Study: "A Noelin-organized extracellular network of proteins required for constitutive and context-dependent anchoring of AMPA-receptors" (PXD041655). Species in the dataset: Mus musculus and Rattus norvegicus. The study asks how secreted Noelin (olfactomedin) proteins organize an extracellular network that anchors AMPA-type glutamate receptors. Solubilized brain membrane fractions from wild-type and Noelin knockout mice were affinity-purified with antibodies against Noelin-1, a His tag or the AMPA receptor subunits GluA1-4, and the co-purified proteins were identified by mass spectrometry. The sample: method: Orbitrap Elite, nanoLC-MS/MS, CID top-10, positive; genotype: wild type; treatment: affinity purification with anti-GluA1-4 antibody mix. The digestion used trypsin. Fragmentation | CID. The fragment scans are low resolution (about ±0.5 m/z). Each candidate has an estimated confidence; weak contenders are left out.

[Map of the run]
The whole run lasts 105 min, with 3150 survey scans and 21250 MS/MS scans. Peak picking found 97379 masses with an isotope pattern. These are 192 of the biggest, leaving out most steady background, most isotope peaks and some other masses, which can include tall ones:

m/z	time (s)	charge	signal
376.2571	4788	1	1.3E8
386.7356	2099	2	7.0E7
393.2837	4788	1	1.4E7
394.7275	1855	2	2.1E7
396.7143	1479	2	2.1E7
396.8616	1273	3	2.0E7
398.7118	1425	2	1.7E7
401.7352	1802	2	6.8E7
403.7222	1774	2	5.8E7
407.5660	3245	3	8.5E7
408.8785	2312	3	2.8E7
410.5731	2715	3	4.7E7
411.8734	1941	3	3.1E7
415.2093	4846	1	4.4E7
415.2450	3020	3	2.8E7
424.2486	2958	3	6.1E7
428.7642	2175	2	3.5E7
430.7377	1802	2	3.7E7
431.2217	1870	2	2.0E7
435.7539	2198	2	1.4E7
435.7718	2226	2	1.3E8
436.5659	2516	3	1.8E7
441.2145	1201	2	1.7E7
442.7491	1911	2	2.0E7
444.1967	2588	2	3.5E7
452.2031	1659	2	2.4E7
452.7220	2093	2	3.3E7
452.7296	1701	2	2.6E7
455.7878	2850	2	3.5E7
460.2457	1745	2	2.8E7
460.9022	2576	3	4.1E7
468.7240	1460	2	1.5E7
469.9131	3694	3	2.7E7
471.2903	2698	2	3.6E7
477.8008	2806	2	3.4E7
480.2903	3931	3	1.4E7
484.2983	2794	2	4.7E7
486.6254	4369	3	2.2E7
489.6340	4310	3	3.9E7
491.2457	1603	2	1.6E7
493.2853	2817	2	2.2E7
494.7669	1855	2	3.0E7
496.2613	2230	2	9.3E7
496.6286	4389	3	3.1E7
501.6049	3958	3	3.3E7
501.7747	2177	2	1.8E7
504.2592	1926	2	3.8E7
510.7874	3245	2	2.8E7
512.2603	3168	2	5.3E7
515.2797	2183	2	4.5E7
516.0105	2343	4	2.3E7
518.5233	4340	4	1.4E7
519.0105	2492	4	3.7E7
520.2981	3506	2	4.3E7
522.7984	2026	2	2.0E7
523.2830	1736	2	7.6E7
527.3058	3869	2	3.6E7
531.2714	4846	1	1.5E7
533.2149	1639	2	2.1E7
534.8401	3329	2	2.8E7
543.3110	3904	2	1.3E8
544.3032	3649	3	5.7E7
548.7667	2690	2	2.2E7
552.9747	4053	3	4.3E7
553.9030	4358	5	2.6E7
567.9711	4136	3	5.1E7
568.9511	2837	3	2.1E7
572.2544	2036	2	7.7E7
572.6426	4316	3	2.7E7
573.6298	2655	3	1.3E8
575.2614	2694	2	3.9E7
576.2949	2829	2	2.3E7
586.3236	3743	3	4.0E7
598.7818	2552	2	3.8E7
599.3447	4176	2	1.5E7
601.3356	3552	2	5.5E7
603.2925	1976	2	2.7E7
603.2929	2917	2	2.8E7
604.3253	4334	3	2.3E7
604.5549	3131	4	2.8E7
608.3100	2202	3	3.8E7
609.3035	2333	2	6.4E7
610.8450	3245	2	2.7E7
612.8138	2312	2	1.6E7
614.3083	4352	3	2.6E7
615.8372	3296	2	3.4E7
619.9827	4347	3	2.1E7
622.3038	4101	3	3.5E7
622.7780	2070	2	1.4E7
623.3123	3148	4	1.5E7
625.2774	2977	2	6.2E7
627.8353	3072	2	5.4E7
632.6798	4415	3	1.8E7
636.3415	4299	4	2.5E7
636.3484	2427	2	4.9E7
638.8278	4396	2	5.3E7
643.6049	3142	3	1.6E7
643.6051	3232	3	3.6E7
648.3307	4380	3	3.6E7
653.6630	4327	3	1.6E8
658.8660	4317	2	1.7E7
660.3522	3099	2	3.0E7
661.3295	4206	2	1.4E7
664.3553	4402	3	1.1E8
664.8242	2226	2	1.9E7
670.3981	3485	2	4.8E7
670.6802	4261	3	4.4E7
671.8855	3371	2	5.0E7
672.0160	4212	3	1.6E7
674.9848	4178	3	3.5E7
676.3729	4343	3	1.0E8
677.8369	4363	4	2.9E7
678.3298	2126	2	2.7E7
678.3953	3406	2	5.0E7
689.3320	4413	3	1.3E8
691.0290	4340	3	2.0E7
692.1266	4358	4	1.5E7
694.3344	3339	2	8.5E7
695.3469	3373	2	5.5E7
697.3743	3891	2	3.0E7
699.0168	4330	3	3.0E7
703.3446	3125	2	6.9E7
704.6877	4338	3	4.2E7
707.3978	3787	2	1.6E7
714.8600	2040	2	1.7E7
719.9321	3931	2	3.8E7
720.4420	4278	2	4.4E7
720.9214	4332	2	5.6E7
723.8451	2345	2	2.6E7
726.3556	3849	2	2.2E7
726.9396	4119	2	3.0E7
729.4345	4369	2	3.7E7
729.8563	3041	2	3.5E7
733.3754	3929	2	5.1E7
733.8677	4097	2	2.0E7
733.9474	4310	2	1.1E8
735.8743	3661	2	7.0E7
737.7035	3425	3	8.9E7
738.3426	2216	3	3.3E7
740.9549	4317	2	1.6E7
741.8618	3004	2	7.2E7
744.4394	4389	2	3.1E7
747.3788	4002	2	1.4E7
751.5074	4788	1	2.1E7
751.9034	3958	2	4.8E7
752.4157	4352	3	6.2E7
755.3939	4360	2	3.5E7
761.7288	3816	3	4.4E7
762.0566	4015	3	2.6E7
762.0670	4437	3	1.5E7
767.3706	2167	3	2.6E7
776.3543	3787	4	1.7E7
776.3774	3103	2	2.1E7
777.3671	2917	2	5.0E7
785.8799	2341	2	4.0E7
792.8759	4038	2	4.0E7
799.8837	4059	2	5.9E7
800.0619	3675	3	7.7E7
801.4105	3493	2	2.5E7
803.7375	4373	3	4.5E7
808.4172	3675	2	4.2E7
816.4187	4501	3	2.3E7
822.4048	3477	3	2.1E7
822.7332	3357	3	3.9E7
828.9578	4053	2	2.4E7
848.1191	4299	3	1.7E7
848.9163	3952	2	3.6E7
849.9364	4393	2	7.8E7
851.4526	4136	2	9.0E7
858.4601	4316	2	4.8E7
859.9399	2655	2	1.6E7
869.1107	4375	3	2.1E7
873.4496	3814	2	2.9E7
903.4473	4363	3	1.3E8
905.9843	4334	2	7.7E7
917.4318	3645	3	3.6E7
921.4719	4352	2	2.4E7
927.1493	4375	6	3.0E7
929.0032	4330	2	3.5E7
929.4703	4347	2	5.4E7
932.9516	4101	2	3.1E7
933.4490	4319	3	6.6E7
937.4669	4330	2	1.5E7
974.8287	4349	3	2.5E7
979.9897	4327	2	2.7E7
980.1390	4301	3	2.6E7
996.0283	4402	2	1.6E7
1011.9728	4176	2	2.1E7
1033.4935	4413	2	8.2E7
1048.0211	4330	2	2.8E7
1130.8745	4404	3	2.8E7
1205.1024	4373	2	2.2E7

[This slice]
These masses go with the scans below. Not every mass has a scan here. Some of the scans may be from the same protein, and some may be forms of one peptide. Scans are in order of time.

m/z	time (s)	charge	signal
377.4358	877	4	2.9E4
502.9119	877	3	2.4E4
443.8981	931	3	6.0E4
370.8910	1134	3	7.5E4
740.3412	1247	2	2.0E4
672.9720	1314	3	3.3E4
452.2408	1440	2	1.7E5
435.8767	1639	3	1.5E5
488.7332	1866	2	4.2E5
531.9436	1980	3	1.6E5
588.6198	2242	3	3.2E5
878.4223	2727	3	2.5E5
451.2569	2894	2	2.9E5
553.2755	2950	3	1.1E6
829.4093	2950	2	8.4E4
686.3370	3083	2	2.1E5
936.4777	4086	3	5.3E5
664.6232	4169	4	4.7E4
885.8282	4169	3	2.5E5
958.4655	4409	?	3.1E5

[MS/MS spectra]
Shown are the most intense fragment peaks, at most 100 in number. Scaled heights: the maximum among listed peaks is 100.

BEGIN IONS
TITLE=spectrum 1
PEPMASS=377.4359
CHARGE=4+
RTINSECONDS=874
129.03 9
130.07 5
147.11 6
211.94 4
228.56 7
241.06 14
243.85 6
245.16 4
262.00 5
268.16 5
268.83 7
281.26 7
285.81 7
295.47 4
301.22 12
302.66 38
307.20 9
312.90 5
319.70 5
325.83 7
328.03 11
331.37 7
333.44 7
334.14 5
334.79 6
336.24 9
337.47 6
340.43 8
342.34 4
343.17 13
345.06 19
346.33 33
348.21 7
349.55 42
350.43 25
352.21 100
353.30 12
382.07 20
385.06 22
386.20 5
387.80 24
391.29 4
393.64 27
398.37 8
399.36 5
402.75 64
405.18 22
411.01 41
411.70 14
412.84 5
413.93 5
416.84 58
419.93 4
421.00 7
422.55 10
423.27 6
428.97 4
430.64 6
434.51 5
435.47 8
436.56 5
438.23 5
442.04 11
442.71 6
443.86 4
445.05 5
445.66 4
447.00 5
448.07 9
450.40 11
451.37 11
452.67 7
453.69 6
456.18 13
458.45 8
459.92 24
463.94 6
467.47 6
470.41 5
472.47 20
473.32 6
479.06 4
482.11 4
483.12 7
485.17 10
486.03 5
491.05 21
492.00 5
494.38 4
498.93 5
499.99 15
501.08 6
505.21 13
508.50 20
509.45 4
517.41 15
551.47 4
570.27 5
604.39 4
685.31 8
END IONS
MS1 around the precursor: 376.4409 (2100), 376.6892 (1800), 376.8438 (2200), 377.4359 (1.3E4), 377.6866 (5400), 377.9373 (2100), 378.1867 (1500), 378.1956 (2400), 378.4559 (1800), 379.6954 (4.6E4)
Match: EESKNDTVDKVDK
Conf.: very strong, 99%
Peak labels: 147.11 is y1 | 604.39 is y5 | 302.66 is y5++ | 517.41 is y9++ | 416.84 is y11+++ | 346.33 is b3 | 129.03 is y1-H2O | 241.06 is b2-H2O | 328.03 is b3-H2O | 456.18 is b4-H2O | 352.21 is y6++ or b6++ | 402.75 is y7++ or b7++

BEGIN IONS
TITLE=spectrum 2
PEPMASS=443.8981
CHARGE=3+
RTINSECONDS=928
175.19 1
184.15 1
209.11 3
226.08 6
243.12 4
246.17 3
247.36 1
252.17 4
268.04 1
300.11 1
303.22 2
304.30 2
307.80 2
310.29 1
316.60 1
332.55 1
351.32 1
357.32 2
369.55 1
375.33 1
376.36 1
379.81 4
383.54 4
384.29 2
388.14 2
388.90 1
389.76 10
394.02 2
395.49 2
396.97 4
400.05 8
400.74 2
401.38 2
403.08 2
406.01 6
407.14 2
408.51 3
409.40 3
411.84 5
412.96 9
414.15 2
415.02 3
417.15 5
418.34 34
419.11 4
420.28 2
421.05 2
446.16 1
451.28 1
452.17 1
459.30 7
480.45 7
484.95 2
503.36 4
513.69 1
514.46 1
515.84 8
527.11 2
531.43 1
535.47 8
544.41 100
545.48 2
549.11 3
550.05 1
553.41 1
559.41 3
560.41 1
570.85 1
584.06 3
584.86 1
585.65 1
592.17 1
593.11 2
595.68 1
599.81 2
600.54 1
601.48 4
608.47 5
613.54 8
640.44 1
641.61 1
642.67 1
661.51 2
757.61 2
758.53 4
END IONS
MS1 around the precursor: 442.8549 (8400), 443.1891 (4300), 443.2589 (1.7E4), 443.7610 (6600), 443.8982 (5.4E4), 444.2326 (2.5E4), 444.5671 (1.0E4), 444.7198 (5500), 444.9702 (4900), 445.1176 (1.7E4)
Match: NQGLREEAERK
Conf.: very strong, 99%
Peak labels: 303.22 is y2 | 503.36 is y4 | 459.30 is y7++ | 515.84 is y8++ | 544.41 is y9++ | 608.47 is y10++ | 243.12 is b2 | 412.96 is b4 | 400.05 is y10-H2O+++ | 226.08 is b2-NH3 | 414.15 is b4 isotope

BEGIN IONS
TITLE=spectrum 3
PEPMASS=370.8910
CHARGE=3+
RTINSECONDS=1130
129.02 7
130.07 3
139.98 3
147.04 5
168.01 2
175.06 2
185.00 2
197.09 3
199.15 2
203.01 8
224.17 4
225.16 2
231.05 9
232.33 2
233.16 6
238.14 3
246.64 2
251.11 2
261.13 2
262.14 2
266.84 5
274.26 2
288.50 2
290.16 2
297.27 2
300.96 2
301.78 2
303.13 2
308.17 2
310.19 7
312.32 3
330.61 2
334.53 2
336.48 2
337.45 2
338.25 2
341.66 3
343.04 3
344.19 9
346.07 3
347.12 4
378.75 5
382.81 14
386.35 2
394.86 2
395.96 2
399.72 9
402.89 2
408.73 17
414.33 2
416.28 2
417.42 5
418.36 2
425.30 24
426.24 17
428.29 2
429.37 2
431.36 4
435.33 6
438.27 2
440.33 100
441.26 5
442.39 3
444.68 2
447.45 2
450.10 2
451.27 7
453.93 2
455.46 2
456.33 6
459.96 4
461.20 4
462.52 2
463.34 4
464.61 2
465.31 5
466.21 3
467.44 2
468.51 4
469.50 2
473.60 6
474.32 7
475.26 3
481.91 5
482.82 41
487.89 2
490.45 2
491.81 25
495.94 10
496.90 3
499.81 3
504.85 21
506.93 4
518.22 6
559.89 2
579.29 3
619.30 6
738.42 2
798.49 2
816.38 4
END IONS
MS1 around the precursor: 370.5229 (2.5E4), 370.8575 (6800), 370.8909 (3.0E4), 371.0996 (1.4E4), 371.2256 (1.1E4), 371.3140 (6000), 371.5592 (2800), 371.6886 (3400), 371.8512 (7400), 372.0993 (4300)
Match: KLLHTGNSLK
Conf.: strong, 95%
Peak labels: 147.04 is y1 | 461.20 is y4 | 231.05 is y4++ | 518.22 is y5 | 619.30 is y6 | 491.81 is y9++ | 382.81 is b7++ | 482.82 is b9++

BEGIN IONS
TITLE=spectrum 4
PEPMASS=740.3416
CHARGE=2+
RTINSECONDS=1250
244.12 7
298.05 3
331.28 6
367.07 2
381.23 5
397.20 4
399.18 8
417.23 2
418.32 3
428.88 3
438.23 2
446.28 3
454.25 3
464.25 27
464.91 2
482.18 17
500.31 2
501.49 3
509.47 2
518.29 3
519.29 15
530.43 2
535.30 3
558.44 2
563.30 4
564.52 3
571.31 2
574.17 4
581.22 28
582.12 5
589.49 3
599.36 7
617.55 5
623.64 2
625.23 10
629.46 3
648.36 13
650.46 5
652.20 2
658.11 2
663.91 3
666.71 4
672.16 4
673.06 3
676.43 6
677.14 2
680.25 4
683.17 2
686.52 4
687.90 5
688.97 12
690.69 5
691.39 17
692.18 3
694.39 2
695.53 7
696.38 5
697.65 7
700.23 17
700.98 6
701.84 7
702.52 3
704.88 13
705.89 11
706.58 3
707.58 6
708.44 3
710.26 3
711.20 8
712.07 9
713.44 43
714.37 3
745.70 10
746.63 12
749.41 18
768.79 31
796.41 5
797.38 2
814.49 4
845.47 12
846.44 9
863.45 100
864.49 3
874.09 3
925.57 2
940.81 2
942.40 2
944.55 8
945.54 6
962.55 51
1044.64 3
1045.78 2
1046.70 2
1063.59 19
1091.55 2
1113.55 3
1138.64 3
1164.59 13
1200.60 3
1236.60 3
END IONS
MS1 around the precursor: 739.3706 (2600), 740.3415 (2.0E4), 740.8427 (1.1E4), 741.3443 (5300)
Match: EGETTVNTETSSPK
Conf.: very strong, 99%
Peak labels: 244.12 is y2 | 331.28 is y3 | 418.32 is y4 | 519.29 is y5 | 648.36 is y6 | 749.41 is y7 | 863.45 is y8 | 962.55 is y9 | 1063.59 is y10 | 1164.59 is y11 | 417.23 is b4 | 518.29 is b5 | 1236.60 is b12 | 845.47 is y8-H2O | 944.55 is y9-H2O | 298.05 is b3-H2O | 399.18 is b4-H2O | 500.31 is b5-H2O | 599.36 is b6-H2O | 713.44 is b7-H2O | 864.49 is y8 isotope

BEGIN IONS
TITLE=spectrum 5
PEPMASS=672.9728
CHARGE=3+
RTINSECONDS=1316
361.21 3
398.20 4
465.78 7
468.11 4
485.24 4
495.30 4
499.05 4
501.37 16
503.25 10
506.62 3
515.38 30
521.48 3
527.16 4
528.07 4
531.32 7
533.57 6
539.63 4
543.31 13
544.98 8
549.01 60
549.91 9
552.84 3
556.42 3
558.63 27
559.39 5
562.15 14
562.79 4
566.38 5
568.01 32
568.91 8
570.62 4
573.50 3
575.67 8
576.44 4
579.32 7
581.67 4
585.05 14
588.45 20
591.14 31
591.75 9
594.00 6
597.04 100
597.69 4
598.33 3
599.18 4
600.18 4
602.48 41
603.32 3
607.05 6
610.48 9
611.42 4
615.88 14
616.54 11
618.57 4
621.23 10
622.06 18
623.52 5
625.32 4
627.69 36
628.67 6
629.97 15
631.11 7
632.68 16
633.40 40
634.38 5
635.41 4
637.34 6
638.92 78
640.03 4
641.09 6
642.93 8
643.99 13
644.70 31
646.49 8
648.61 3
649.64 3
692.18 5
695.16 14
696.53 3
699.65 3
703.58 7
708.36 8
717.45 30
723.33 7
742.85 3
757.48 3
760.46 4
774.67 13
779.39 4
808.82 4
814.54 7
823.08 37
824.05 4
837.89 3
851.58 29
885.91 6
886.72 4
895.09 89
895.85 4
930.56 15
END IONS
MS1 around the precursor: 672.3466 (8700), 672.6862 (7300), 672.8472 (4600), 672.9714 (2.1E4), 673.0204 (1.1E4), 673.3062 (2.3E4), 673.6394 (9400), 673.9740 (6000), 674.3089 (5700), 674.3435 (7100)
Match: EVSGPNETSSPGS(+27.99)EKPSGSR
Conf.: very weak, 30%
Runners-up: EVSGPNETSS(+27.99)PGSEKPSGSR, very weak, 25%; EVSGPNETS(+27.99)SPGSEKPSGSR, very weak, 15%; EVSGPNET(+27.99)SSPGSEKPSGSR, very weak, 10%
The doubt is over which residue is modified.
Peak labels for the first candidate: 503.25 is y5 | 760.46 is y7 | 515.38 is y10++ | 558.63 is y11++ | 602.48 is y12++ | 717.45 is y14++ | 774.67 is y15++ | 823.08 is y16++ | 549.01 is y16+++ | 851.58 is y17++ | 568.01 is y17+++ | 895.09 is y18++ | 597.04 is y18+++ | 543.31 is b11++ | 643.99 is y13-H2O++

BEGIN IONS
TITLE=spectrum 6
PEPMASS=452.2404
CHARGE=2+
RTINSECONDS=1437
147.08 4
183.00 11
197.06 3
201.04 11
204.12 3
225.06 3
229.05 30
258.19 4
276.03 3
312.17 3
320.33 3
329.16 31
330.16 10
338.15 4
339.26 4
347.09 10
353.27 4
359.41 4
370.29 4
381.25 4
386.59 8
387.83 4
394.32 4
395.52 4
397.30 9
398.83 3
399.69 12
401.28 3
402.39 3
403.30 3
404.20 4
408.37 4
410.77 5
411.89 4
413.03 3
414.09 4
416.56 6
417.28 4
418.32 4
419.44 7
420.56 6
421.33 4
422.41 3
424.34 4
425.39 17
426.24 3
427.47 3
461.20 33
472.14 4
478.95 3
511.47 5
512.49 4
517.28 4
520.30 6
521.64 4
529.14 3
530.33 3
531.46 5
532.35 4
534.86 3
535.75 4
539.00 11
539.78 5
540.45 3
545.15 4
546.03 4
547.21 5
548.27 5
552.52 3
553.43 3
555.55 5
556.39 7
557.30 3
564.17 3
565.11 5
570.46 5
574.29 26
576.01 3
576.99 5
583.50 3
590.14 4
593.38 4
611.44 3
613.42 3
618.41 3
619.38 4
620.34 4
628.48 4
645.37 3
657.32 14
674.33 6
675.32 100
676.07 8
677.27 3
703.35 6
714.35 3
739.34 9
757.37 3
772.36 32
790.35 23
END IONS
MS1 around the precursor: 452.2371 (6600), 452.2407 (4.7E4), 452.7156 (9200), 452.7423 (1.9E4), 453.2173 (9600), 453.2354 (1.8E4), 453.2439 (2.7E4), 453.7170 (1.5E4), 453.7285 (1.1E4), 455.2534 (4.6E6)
Match: LDTLNAEK
Conf.: very strong, 99%
Peak labels: 147.08 is y1 | 276.03 is y2 | 347.09 is y3 | 461.20 is y4 | 574.29 is y5 | 675.32 is y6 | 790.35 is y7 | 229.05 is b2 | 757.37 is b7 | 657.32 is y6-H2O | 772.36 is y7-H2O | 312.17 is b3-H2O | 739.34 is b7-H2O | 201.04 is a2 | 329.16 is y3-H2O or y6-H2O++

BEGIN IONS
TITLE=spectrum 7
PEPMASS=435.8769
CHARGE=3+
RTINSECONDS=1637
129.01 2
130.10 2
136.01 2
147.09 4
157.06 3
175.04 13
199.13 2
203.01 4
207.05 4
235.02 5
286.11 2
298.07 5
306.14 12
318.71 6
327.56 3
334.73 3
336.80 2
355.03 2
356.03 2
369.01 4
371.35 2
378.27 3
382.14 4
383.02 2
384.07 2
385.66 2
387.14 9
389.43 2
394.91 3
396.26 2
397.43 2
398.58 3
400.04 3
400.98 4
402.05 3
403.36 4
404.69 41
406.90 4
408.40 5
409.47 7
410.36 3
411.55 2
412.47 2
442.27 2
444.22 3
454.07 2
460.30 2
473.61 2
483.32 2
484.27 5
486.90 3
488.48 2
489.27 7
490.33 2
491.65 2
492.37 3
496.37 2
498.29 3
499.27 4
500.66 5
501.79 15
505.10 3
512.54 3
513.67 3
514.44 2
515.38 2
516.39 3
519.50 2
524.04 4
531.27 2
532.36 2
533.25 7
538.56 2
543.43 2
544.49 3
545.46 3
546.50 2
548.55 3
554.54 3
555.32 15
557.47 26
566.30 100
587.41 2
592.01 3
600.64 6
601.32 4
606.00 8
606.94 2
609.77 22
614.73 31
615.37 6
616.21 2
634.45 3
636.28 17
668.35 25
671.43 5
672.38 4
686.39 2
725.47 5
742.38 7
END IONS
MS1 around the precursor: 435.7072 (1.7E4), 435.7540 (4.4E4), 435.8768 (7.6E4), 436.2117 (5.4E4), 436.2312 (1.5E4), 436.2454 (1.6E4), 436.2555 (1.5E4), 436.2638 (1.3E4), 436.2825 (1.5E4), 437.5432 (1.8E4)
Match: SSERPDTNLMR
Conf.: very strong, 99%
Peak labels: 306.14 is y2 | 533.25 is y4 | 501.79 is y8++ | 609.77 is y10++ | 387.14 is b7++ | 286.11 is b3-H2O | 147.09 is a2 | 175.04 is b2 or y1 | 557.47 is b10-H2O++ or y9-H2O++ | 566.30 is y9++ or b10++

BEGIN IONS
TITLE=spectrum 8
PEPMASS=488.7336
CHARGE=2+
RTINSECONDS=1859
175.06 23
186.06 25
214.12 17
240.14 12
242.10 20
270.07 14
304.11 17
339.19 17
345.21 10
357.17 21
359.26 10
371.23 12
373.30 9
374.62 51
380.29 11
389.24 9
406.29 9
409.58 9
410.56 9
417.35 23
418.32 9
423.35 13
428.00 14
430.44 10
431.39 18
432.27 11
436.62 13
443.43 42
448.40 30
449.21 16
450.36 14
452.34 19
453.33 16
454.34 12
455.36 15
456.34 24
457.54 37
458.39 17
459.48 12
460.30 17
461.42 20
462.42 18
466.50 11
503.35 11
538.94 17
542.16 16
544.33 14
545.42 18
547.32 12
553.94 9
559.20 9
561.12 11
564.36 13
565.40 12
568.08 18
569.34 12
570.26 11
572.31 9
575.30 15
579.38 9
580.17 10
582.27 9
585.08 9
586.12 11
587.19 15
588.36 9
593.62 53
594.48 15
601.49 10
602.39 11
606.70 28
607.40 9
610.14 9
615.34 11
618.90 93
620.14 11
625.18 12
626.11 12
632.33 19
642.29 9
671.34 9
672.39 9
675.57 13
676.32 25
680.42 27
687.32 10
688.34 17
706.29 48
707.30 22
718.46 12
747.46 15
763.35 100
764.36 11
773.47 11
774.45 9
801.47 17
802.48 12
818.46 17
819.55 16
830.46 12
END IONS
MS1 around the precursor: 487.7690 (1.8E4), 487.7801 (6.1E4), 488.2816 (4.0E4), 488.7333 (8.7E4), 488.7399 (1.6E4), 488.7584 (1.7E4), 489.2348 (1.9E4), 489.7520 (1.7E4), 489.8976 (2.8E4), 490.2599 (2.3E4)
Match: unidentified

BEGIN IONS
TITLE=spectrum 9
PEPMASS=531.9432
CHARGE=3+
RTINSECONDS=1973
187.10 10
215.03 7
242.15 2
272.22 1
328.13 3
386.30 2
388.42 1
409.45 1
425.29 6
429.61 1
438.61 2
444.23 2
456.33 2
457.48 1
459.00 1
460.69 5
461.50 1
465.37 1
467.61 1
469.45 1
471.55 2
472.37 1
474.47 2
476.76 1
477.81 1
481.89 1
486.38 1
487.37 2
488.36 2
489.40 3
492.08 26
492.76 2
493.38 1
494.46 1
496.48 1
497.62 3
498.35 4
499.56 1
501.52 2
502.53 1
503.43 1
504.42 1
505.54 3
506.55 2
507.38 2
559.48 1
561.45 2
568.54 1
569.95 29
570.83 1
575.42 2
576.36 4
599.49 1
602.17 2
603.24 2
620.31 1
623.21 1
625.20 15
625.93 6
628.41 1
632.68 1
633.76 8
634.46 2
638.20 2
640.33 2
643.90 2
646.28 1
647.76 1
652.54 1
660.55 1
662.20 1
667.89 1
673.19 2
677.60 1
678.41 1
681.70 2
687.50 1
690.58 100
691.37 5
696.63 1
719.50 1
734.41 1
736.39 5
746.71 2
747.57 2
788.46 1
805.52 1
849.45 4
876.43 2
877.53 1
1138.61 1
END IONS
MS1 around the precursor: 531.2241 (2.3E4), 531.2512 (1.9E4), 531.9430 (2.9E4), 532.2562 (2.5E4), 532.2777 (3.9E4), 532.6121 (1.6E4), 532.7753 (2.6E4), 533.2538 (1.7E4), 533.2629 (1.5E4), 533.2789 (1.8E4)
Match: TLLQPVHATGAENDK
Conf.: very strong, 98%
Peak labels: 576.36 is y5 | 569.95 is y11++ | 633.76 is y12++ | 690.58 is y13++ | 215.03 is b2 | 328.13 is b3 | 386.30 is b7-H2O++ | 187.10 is a2 | 625.20 is y12-H2O++ or y12-NH3++

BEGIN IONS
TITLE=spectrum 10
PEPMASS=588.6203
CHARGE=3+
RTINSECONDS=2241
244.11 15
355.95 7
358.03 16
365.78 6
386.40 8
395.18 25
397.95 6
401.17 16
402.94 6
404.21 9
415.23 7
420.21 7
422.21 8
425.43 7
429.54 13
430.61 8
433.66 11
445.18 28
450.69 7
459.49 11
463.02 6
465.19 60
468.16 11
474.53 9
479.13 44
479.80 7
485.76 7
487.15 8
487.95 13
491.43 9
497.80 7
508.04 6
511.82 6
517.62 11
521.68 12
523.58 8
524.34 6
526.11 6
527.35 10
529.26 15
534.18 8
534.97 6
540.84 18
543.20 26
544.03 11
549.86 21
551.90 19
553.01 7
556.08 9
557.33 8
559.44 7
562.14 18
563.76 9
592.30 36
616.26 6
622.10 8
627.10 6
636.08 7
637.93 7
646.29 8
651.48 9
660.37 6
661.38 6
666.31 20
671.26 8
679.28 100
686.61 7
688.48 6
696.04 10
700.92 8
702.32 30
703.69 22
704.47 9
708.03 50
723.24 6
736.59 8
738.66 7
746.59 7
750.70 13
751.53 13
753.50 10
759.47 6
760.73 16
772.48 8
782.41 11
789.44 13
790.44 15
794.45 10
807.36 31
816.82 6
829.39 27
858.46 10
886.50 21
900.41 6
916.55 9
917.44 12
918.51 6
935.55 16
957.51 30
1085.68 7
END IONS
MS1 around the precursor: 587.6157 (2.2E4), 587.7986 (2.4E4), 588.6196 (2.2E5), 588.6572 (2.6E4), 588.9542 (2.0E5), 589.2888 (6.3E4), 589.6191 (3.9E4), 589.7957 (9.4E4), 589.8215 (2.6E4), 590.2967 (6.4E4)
Match: VLHGC(+57.02)VYGAQSFSNPK
Conf.: very strong, 99%
Peak labels: 244.11 is y2 | 445.18 is y4 | 592.30 is y5 | 679.28 is y6 | 807.36 is y7 | 404.21 is y7++ | 935.55 is y9 | 468.16 is y9++ | 549.86 is y10++ | 708.03 is y13++ | 666.31 is b6 | 829.39 is b7 | 886.50 is b8 | 957.51 is b9 | 479.13 is b9++ | 543.20 is b10++ | 660.37 is b12++ | 760.73 is b14++ | 651.48 is b12-H2O++

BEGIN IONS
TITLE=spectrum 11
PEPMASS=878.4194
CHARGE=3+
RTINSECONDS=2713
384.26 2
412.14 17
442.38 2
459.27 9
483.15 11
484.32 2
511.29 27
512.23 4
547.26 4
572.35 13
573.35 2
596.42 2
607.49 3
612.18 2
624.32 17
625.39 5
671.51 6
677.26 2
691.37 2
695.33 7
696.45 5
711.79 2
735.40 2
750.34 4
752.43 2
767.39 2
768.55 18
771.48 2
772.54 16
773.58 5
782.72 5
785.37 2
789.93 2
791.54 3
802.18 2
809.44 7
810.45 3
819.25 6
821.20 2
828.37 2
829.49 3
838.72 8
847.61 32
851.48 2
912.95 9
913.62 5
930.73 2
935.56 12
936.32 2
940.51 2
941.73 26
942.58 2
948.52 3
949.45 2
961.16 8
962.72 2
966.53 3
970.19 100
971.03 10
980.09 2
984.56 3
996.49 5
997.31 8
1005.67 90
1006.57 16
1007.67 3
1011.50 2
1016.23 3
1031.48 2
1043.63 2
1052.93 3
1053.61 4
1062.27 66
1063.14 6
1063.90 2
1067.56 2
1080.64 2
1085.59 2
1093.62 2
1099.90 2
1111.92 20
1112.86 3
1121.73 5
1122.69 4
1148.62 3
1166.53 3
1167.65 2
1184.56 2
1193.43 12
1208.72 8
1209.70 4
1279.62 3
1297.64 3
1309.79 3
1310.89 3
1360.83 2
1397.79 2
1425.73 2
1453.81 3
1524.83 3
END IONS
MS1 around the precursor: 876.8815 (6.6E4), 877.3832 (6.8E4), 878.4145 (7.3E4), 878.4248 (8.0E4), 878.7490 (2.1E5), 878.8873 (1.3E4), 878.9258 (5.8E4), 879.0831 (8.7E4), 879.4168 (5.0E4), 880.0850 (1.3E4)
Match: (-17.03)-QHYVLAGGMGTPSEEEPSRPSPAPR
Conf.: very strong, 99%
Peak labels: 1093.62 is y10 | 547.26 is y10++ | 768.55 is y14++ | 847.61 is y16++ | 912.95 is y17++ | 941.73 is y18++ | 970.19 is y19++ | 1062.27 is y21++ | 1111.92 is y22++ | 1193.43 is y23++ | 412.14 is b3 | 511.29 is b4 | 695.33 is b6 | 752.43 is b7 | 809.44 is b8 | 483.15 is a4 or y9++ | 624.32 is y6 or b5 | 1005.67 is y20++ or b19++ | 512.23 is b4 isotope | 810.45 is b8 isotope

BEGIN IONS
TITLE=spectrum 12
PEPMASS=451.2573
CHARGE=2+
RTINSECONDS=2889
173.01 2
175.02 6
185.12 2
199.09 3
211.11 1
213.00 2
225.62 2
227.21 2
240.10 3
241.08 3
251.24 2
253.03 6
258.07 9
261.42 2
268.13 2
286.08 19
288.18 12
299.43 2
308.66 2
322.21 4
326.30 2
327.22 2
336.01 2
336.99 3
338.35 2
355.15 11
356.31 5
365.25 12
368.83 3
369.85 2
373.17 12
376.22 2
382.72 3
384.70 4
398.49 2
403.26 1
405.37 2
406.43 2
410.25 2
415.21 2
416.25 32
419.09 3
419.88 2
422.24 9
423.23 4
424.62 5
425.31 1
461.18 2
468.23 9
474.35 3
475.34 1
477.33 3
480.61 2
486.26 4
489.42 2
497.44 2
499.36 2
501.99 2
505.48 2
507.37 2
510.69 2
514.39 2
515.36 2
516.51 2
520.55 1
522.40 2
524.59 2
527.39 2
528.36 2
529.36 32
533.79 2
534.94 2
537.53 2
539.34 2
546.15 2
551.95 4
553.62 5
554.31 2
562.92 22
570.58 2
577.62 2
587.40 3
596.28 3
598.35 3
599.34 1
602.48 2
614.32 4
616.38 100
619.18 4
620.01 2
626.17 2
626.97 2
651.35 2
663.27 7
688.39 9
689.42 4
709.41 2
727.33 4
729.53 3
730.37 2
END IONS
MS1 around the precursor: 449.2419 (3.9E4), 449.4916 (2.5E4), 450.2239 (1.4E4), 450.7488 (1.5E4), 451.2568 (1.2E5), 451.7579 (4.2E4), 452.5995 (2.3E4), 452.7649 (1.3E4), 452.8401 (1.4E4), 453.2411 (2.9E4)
Match: DGLSLQLR
Conf.: very strong, 99%
Peak labels: 175.02 is y1 | 288.18 is y2 | 416.25 is y3 | 529.36 is y4 | 616.38 is y5 | 729.53 is y6 | 365.25 is y6++ | 286.08 is b3 | 373.17 is b4 | 486.26 is b5 | 614.32 is b6 | 727.33 is b7 | 598.35 is y5-H2O | 355.15 is b4-H2O | 468.23 is b5-H2O | 596.28 is b6-H2O | 709.41 is b7-H2O | 258.07 is a3 | 730.37 is y6 isotope

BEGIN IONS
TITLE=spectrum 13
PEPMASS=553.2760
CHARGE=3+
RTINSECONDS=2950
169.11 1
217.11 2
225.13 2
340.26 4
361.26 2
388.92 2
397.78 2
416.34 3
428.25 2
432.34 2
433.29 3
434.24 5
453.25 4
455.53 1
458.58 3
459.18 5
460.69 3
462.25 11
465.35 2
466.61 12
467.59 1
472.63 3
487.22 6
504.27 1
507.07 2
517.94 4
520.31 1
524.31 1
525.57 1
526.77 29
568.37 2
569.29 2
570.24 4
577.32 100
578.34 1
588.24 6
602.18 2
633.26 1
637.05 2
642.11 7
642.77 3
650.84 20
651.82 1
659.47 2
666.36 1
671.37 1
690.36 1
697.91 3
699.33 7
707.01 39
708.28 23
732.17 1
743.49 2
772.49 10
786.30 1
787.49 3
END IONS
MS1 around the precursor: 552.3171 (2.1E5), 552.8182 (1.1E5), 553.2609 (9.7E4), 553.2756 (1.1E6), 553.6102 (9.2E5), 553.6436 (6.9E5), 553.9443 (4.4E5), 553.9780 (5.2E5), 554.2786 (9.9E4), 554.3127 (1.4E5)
Match: ELDFTEEQIHQIR
Conf.: very strong, 98%
Peak labels: 416.34 is y3 | 462.25 is y7++ | 526.77 is y8++ | 577.32 is y9++ | 650.84 is y10++ | 708.28 is y11++ | 466.61 is y11-H2O+++ | 487.22 is b4-H2O | 588.24 is b5-H2O

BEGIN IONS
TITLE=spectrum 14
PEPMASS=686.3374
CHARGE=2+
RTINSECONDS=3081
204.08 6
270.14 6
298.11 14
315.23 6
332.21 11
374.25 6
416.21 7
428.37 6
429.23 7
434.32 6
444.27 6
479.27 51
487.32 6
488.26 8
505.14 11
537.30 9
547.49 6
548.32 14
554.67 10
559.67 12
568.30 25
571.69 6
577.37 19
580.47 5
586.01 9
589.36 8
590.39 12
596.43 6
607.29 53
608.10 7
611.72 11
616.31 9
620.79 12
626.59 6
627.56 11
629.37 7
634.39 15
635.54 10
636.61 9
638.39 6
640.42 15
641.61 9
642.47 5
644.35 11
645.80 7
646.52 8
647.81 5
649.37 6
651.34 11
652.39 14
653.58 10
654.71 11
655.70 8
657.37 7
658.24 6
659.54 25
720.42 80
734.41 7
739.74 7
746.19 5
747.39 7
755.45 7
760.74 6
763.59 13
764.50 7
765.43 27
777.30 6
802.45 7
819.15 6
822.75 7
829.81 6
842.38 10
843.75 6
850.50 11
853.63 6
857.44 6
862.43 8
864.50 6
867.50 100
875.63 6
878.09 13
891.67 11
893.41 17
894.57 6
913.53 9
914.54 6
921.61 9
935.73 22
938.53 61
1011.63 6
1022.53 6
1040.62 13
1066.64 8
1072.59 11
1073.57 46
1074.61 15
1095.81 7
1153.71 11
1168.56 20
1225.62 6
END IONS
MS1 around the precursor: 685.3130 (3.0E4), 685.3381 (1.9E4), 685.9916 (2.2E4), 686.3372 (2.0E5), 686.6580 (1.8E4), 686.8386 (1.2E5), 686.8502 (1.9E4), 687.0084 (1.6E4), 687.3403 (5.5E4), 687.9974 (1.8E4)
Match: MSSQAFLQFQGK
Conf.: very strong, 99%
Peak labels: 204.08 is y2 | 332.21 is y3 | 479.27 is y4 | 607.29 is y5 | 720.42 is y6 | 867.50 is y7 | 938.53 is y8 | 1066.64 is y9 | 1153.71 is y10 | 577.37 is y10++ | 620.79 is y11++ | 505.14 is b5 | 652.39 is b6 | 765.43 is b7 | 893.41 is b8 | 1040.62 is b9 | 1168.56 is b10 | 1225.62 is b11 | 315.23 is y3-NH3 | 589.36 is y5-H2O | 590.39 is y5-NH3 | 850.50 is y7-NH3 | 416.21 is b4-H2O | 487.32 is b5-H2O | 488.26 is b5-NH3 | 747.39 is b7-H2O | 1022.53 is b9-H2O | 608.10 is y5 isotope | 894.57 is b8 isotope

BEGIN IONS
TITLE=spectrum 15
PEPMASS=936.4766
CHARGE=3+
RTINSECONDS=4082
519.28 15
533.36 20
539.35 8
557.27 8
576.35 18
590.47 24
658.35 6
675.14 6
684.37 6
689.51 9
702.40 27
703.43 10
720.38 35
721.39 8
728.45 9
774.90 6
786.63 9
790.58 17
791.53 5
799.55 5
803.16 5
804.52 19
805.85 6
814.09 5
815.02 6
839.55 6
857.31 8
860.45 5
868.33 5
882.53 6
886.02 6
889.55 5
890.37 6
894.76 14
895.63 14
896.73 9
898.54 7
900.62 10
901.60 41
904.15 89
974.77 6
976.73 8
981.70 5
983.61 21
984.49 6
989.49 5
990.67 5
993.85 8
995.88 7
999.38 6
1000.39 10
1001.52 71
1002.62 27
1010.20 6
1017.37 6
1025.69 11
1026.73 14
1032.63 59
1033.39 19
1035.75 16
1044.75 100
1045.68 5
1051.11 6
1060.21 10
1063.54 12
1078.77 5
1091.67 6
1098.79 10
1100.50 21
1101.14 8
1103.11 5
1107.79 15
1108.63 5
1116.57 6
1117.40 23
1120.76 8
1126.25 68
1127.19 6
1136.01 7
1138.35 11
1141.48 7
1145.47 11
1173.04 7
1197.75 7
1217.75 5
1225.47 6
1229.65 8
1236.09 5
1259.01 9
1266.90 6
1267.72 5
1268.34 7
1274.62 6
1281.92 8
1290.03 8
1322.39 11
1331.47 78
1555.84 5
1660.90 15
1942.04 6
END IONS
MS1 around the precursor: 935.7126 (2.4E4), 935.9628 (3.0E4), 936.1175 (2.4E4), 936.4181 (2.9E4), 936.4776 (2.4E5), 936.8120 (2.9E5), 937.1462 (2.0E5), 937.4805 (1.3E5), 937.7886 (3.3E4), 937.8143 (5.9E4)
Match: TTAPSVYPLAPVC(+71.04)GGTTGSSVTLGC(+57.02)LVK
Conf.: moderate, 65%
Peak labels: 519.28 is y4 | 576.35 is y5 | 689.51 is y6 | 790.58 is y7 | 889.55 is y8 | 1063.54 is y10 | 1120.76 is y11 | 805.85 is y16++ | 904.15 is y18++ | 1044.75 is y21++ | 1126.25 is y22++ | 557.27 is b6 | 720.38 is b7 | 1001.52 is b10 | 1197.75 is b12 | 1060.21 is b22++ | 1116.57 is b23++ | 1145.47 is b24++ | 1281.92 is b26++ | 1331.47 is b27++ | 1035.75 is y21-H2O++ | 539.35 is b6-H2O | 702.40 is b7-H2O | 983.61 is b10-H2O | 1051.11 is b22-H2O++ | 1107.79 is b23-H2O++ | 1322.39 is b27-H2O++ | 703.43 is b7-H2O isotope | 721.39 is b7 isotope | 791.53 is y7 isotope | 984.49 is b10-H2O isotope | 1002.62 is b10 isotope

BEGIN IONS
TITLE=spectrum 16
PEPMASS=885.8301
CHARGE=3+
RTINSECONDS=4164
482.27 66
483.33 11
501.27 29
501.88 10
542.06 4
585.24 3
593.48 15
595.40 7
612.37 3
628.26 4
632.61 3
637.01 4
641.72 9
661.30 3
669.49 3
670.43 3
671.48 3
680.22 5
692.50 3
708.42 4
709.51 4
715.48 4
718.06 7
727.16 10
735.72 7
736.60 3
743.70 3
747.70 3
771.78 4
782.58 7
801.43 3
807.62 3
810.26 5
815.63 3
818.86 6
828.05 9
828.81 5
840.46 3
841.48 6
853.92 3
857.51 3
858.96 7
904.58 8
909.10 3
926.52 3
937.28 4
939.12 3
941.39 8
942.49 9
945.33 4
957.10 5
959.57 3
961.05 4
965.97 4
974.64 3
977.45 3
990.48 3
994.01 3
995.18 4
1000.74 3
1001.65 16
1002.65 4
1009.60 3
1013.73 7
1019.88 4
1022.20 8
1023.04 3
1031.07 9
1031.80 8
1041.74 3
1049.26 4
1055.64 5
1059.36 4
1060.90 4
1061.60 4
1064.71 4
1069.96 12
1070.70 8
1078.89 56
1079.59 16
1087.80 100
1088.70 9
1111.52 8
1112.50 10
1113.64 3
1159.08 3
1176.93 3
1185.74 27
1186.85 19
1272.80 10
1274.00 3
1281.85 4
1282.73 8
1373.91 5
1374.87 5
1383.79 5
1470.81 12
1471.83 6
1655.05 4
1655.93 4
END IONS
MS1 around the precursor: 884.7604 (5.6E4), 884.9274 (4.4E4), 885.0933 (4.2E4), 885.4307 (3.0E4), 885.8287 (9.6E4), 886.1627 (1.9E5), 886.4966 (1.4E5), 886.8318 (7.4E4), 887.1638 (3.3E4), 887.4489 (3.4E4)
Match: IRDNLGISADNLTSPSPPVLIPPLR
Conf.: very strong, 99%
Peak labels: 482.27 is y4 | 595.40 is y5 | 708.42 is y6 | 807.62 is y7 | 904.58 is y8 | 1001.65 is y9 | 501.27 is y9++ | 1088.70 is y10 | 1185.74 is y11 | 593.48 is y11++ | 1272.80 is y12 | 637.01 is y12++ | 1373.91 is y13 | 1079.59 is y21++ | 612.37 is b5 | 669.49 is b6 | 782.58 is b7 | 1055.64 is b10 | 1282.73 is b12 | 641.72 is b12++ | 1383.79 is b13 | 692.50 is b13++ | 1470.81 is b14 | 828.05 is b16++ | 974.64 is b19++ | 1031.07 is b20++ | 1087.80 is b21++ | 727.16 is b14-H2O++ | 483.33 is y4 isotope | 1002.65 is y9 isotope | 1186.85 is y11 isotope | 1274.00 is y12 isotope | 1374.87 is y13 isotope | 1471.83 is b14 isotope

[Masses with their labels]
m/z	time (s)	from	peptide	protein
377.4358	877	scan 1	EESKNDTVDKVDK	Ralgapa1
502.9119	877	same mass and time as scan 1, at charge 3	EESKNDTVDKVDK	Ralgapa1
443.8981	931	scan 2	NQGLREEAERK	Hip1r
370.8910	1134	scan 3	KLLHTGNSLK	Ralgapa1 (or a close relative)
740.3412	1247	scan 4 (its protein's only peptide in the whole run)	EGETTVNTETSSPK	Wnk3 (rests on one peptide)
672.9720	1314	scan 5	EVSGPNETSSPGS(+27.99)EKPSGSR (only a guess)	Srcin1, if the peptide is right
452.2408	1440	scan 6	LDTLNAEK	Hip1r
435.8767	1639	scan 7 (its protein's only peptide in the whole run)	SSERPDTNLMR	Rims2 (rests on one peptide)
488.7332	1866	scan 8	not assigned	-
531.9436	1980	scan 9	TLLQPVHATGAENDK	Ralgapa1
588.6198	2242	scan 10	VLHGC(+57.02)VYGAQSFSNPK	Ralgapa1
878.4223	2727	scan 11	(-17.03)-QHYVLAGGMGTPSEEEPSRPSPAPR	Hip1r
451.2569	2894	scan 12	DGLSLQLR	Ralgapa1
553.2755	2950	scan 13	ELDFTEEQIHQIR	Ank2
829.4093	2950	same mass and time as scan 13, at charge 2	ELDFTEEQIHQIR	Ank2
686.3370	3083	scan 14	MSSQAFLQFQGK	Ralgapa1
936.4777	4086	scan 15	TTAPSVYPLAPVC(+71.04)GGTTGSSVTLGC(+57.02)LVK (uncertain)	Igh, if the peptide is right
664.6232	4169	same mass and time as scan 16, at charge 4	IRDNLGISADNLTSPSPPVLIPPLR	Ralgapa1
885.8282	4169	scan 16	IRDNLGISADNLTSPSPPVLIPPLR	Ralgapa1
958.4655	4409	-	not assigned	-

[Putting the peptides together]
- Scans 1, 3, 9, 10, 12, 14 and 16: 7 peptides of Ral GTPase-activating protein subunit alpha-1 (Ralgapa1, Q6GYP7). These scans cover residues 114-123, 347-359, 595-606, 1100-1124, 1405-1419, 1431-1446 and 1654-1661 of its 2035 residues. 1 of the peptides could also come from a close relative.
- Scans 2, 6 and 11: 3 peptides of Huntingtin-interacting protein 1-related protein (Hip1r, Q9JKY5). These scans cover residues 429-439, 549-556 and 1007-1031 of its 1068 residues.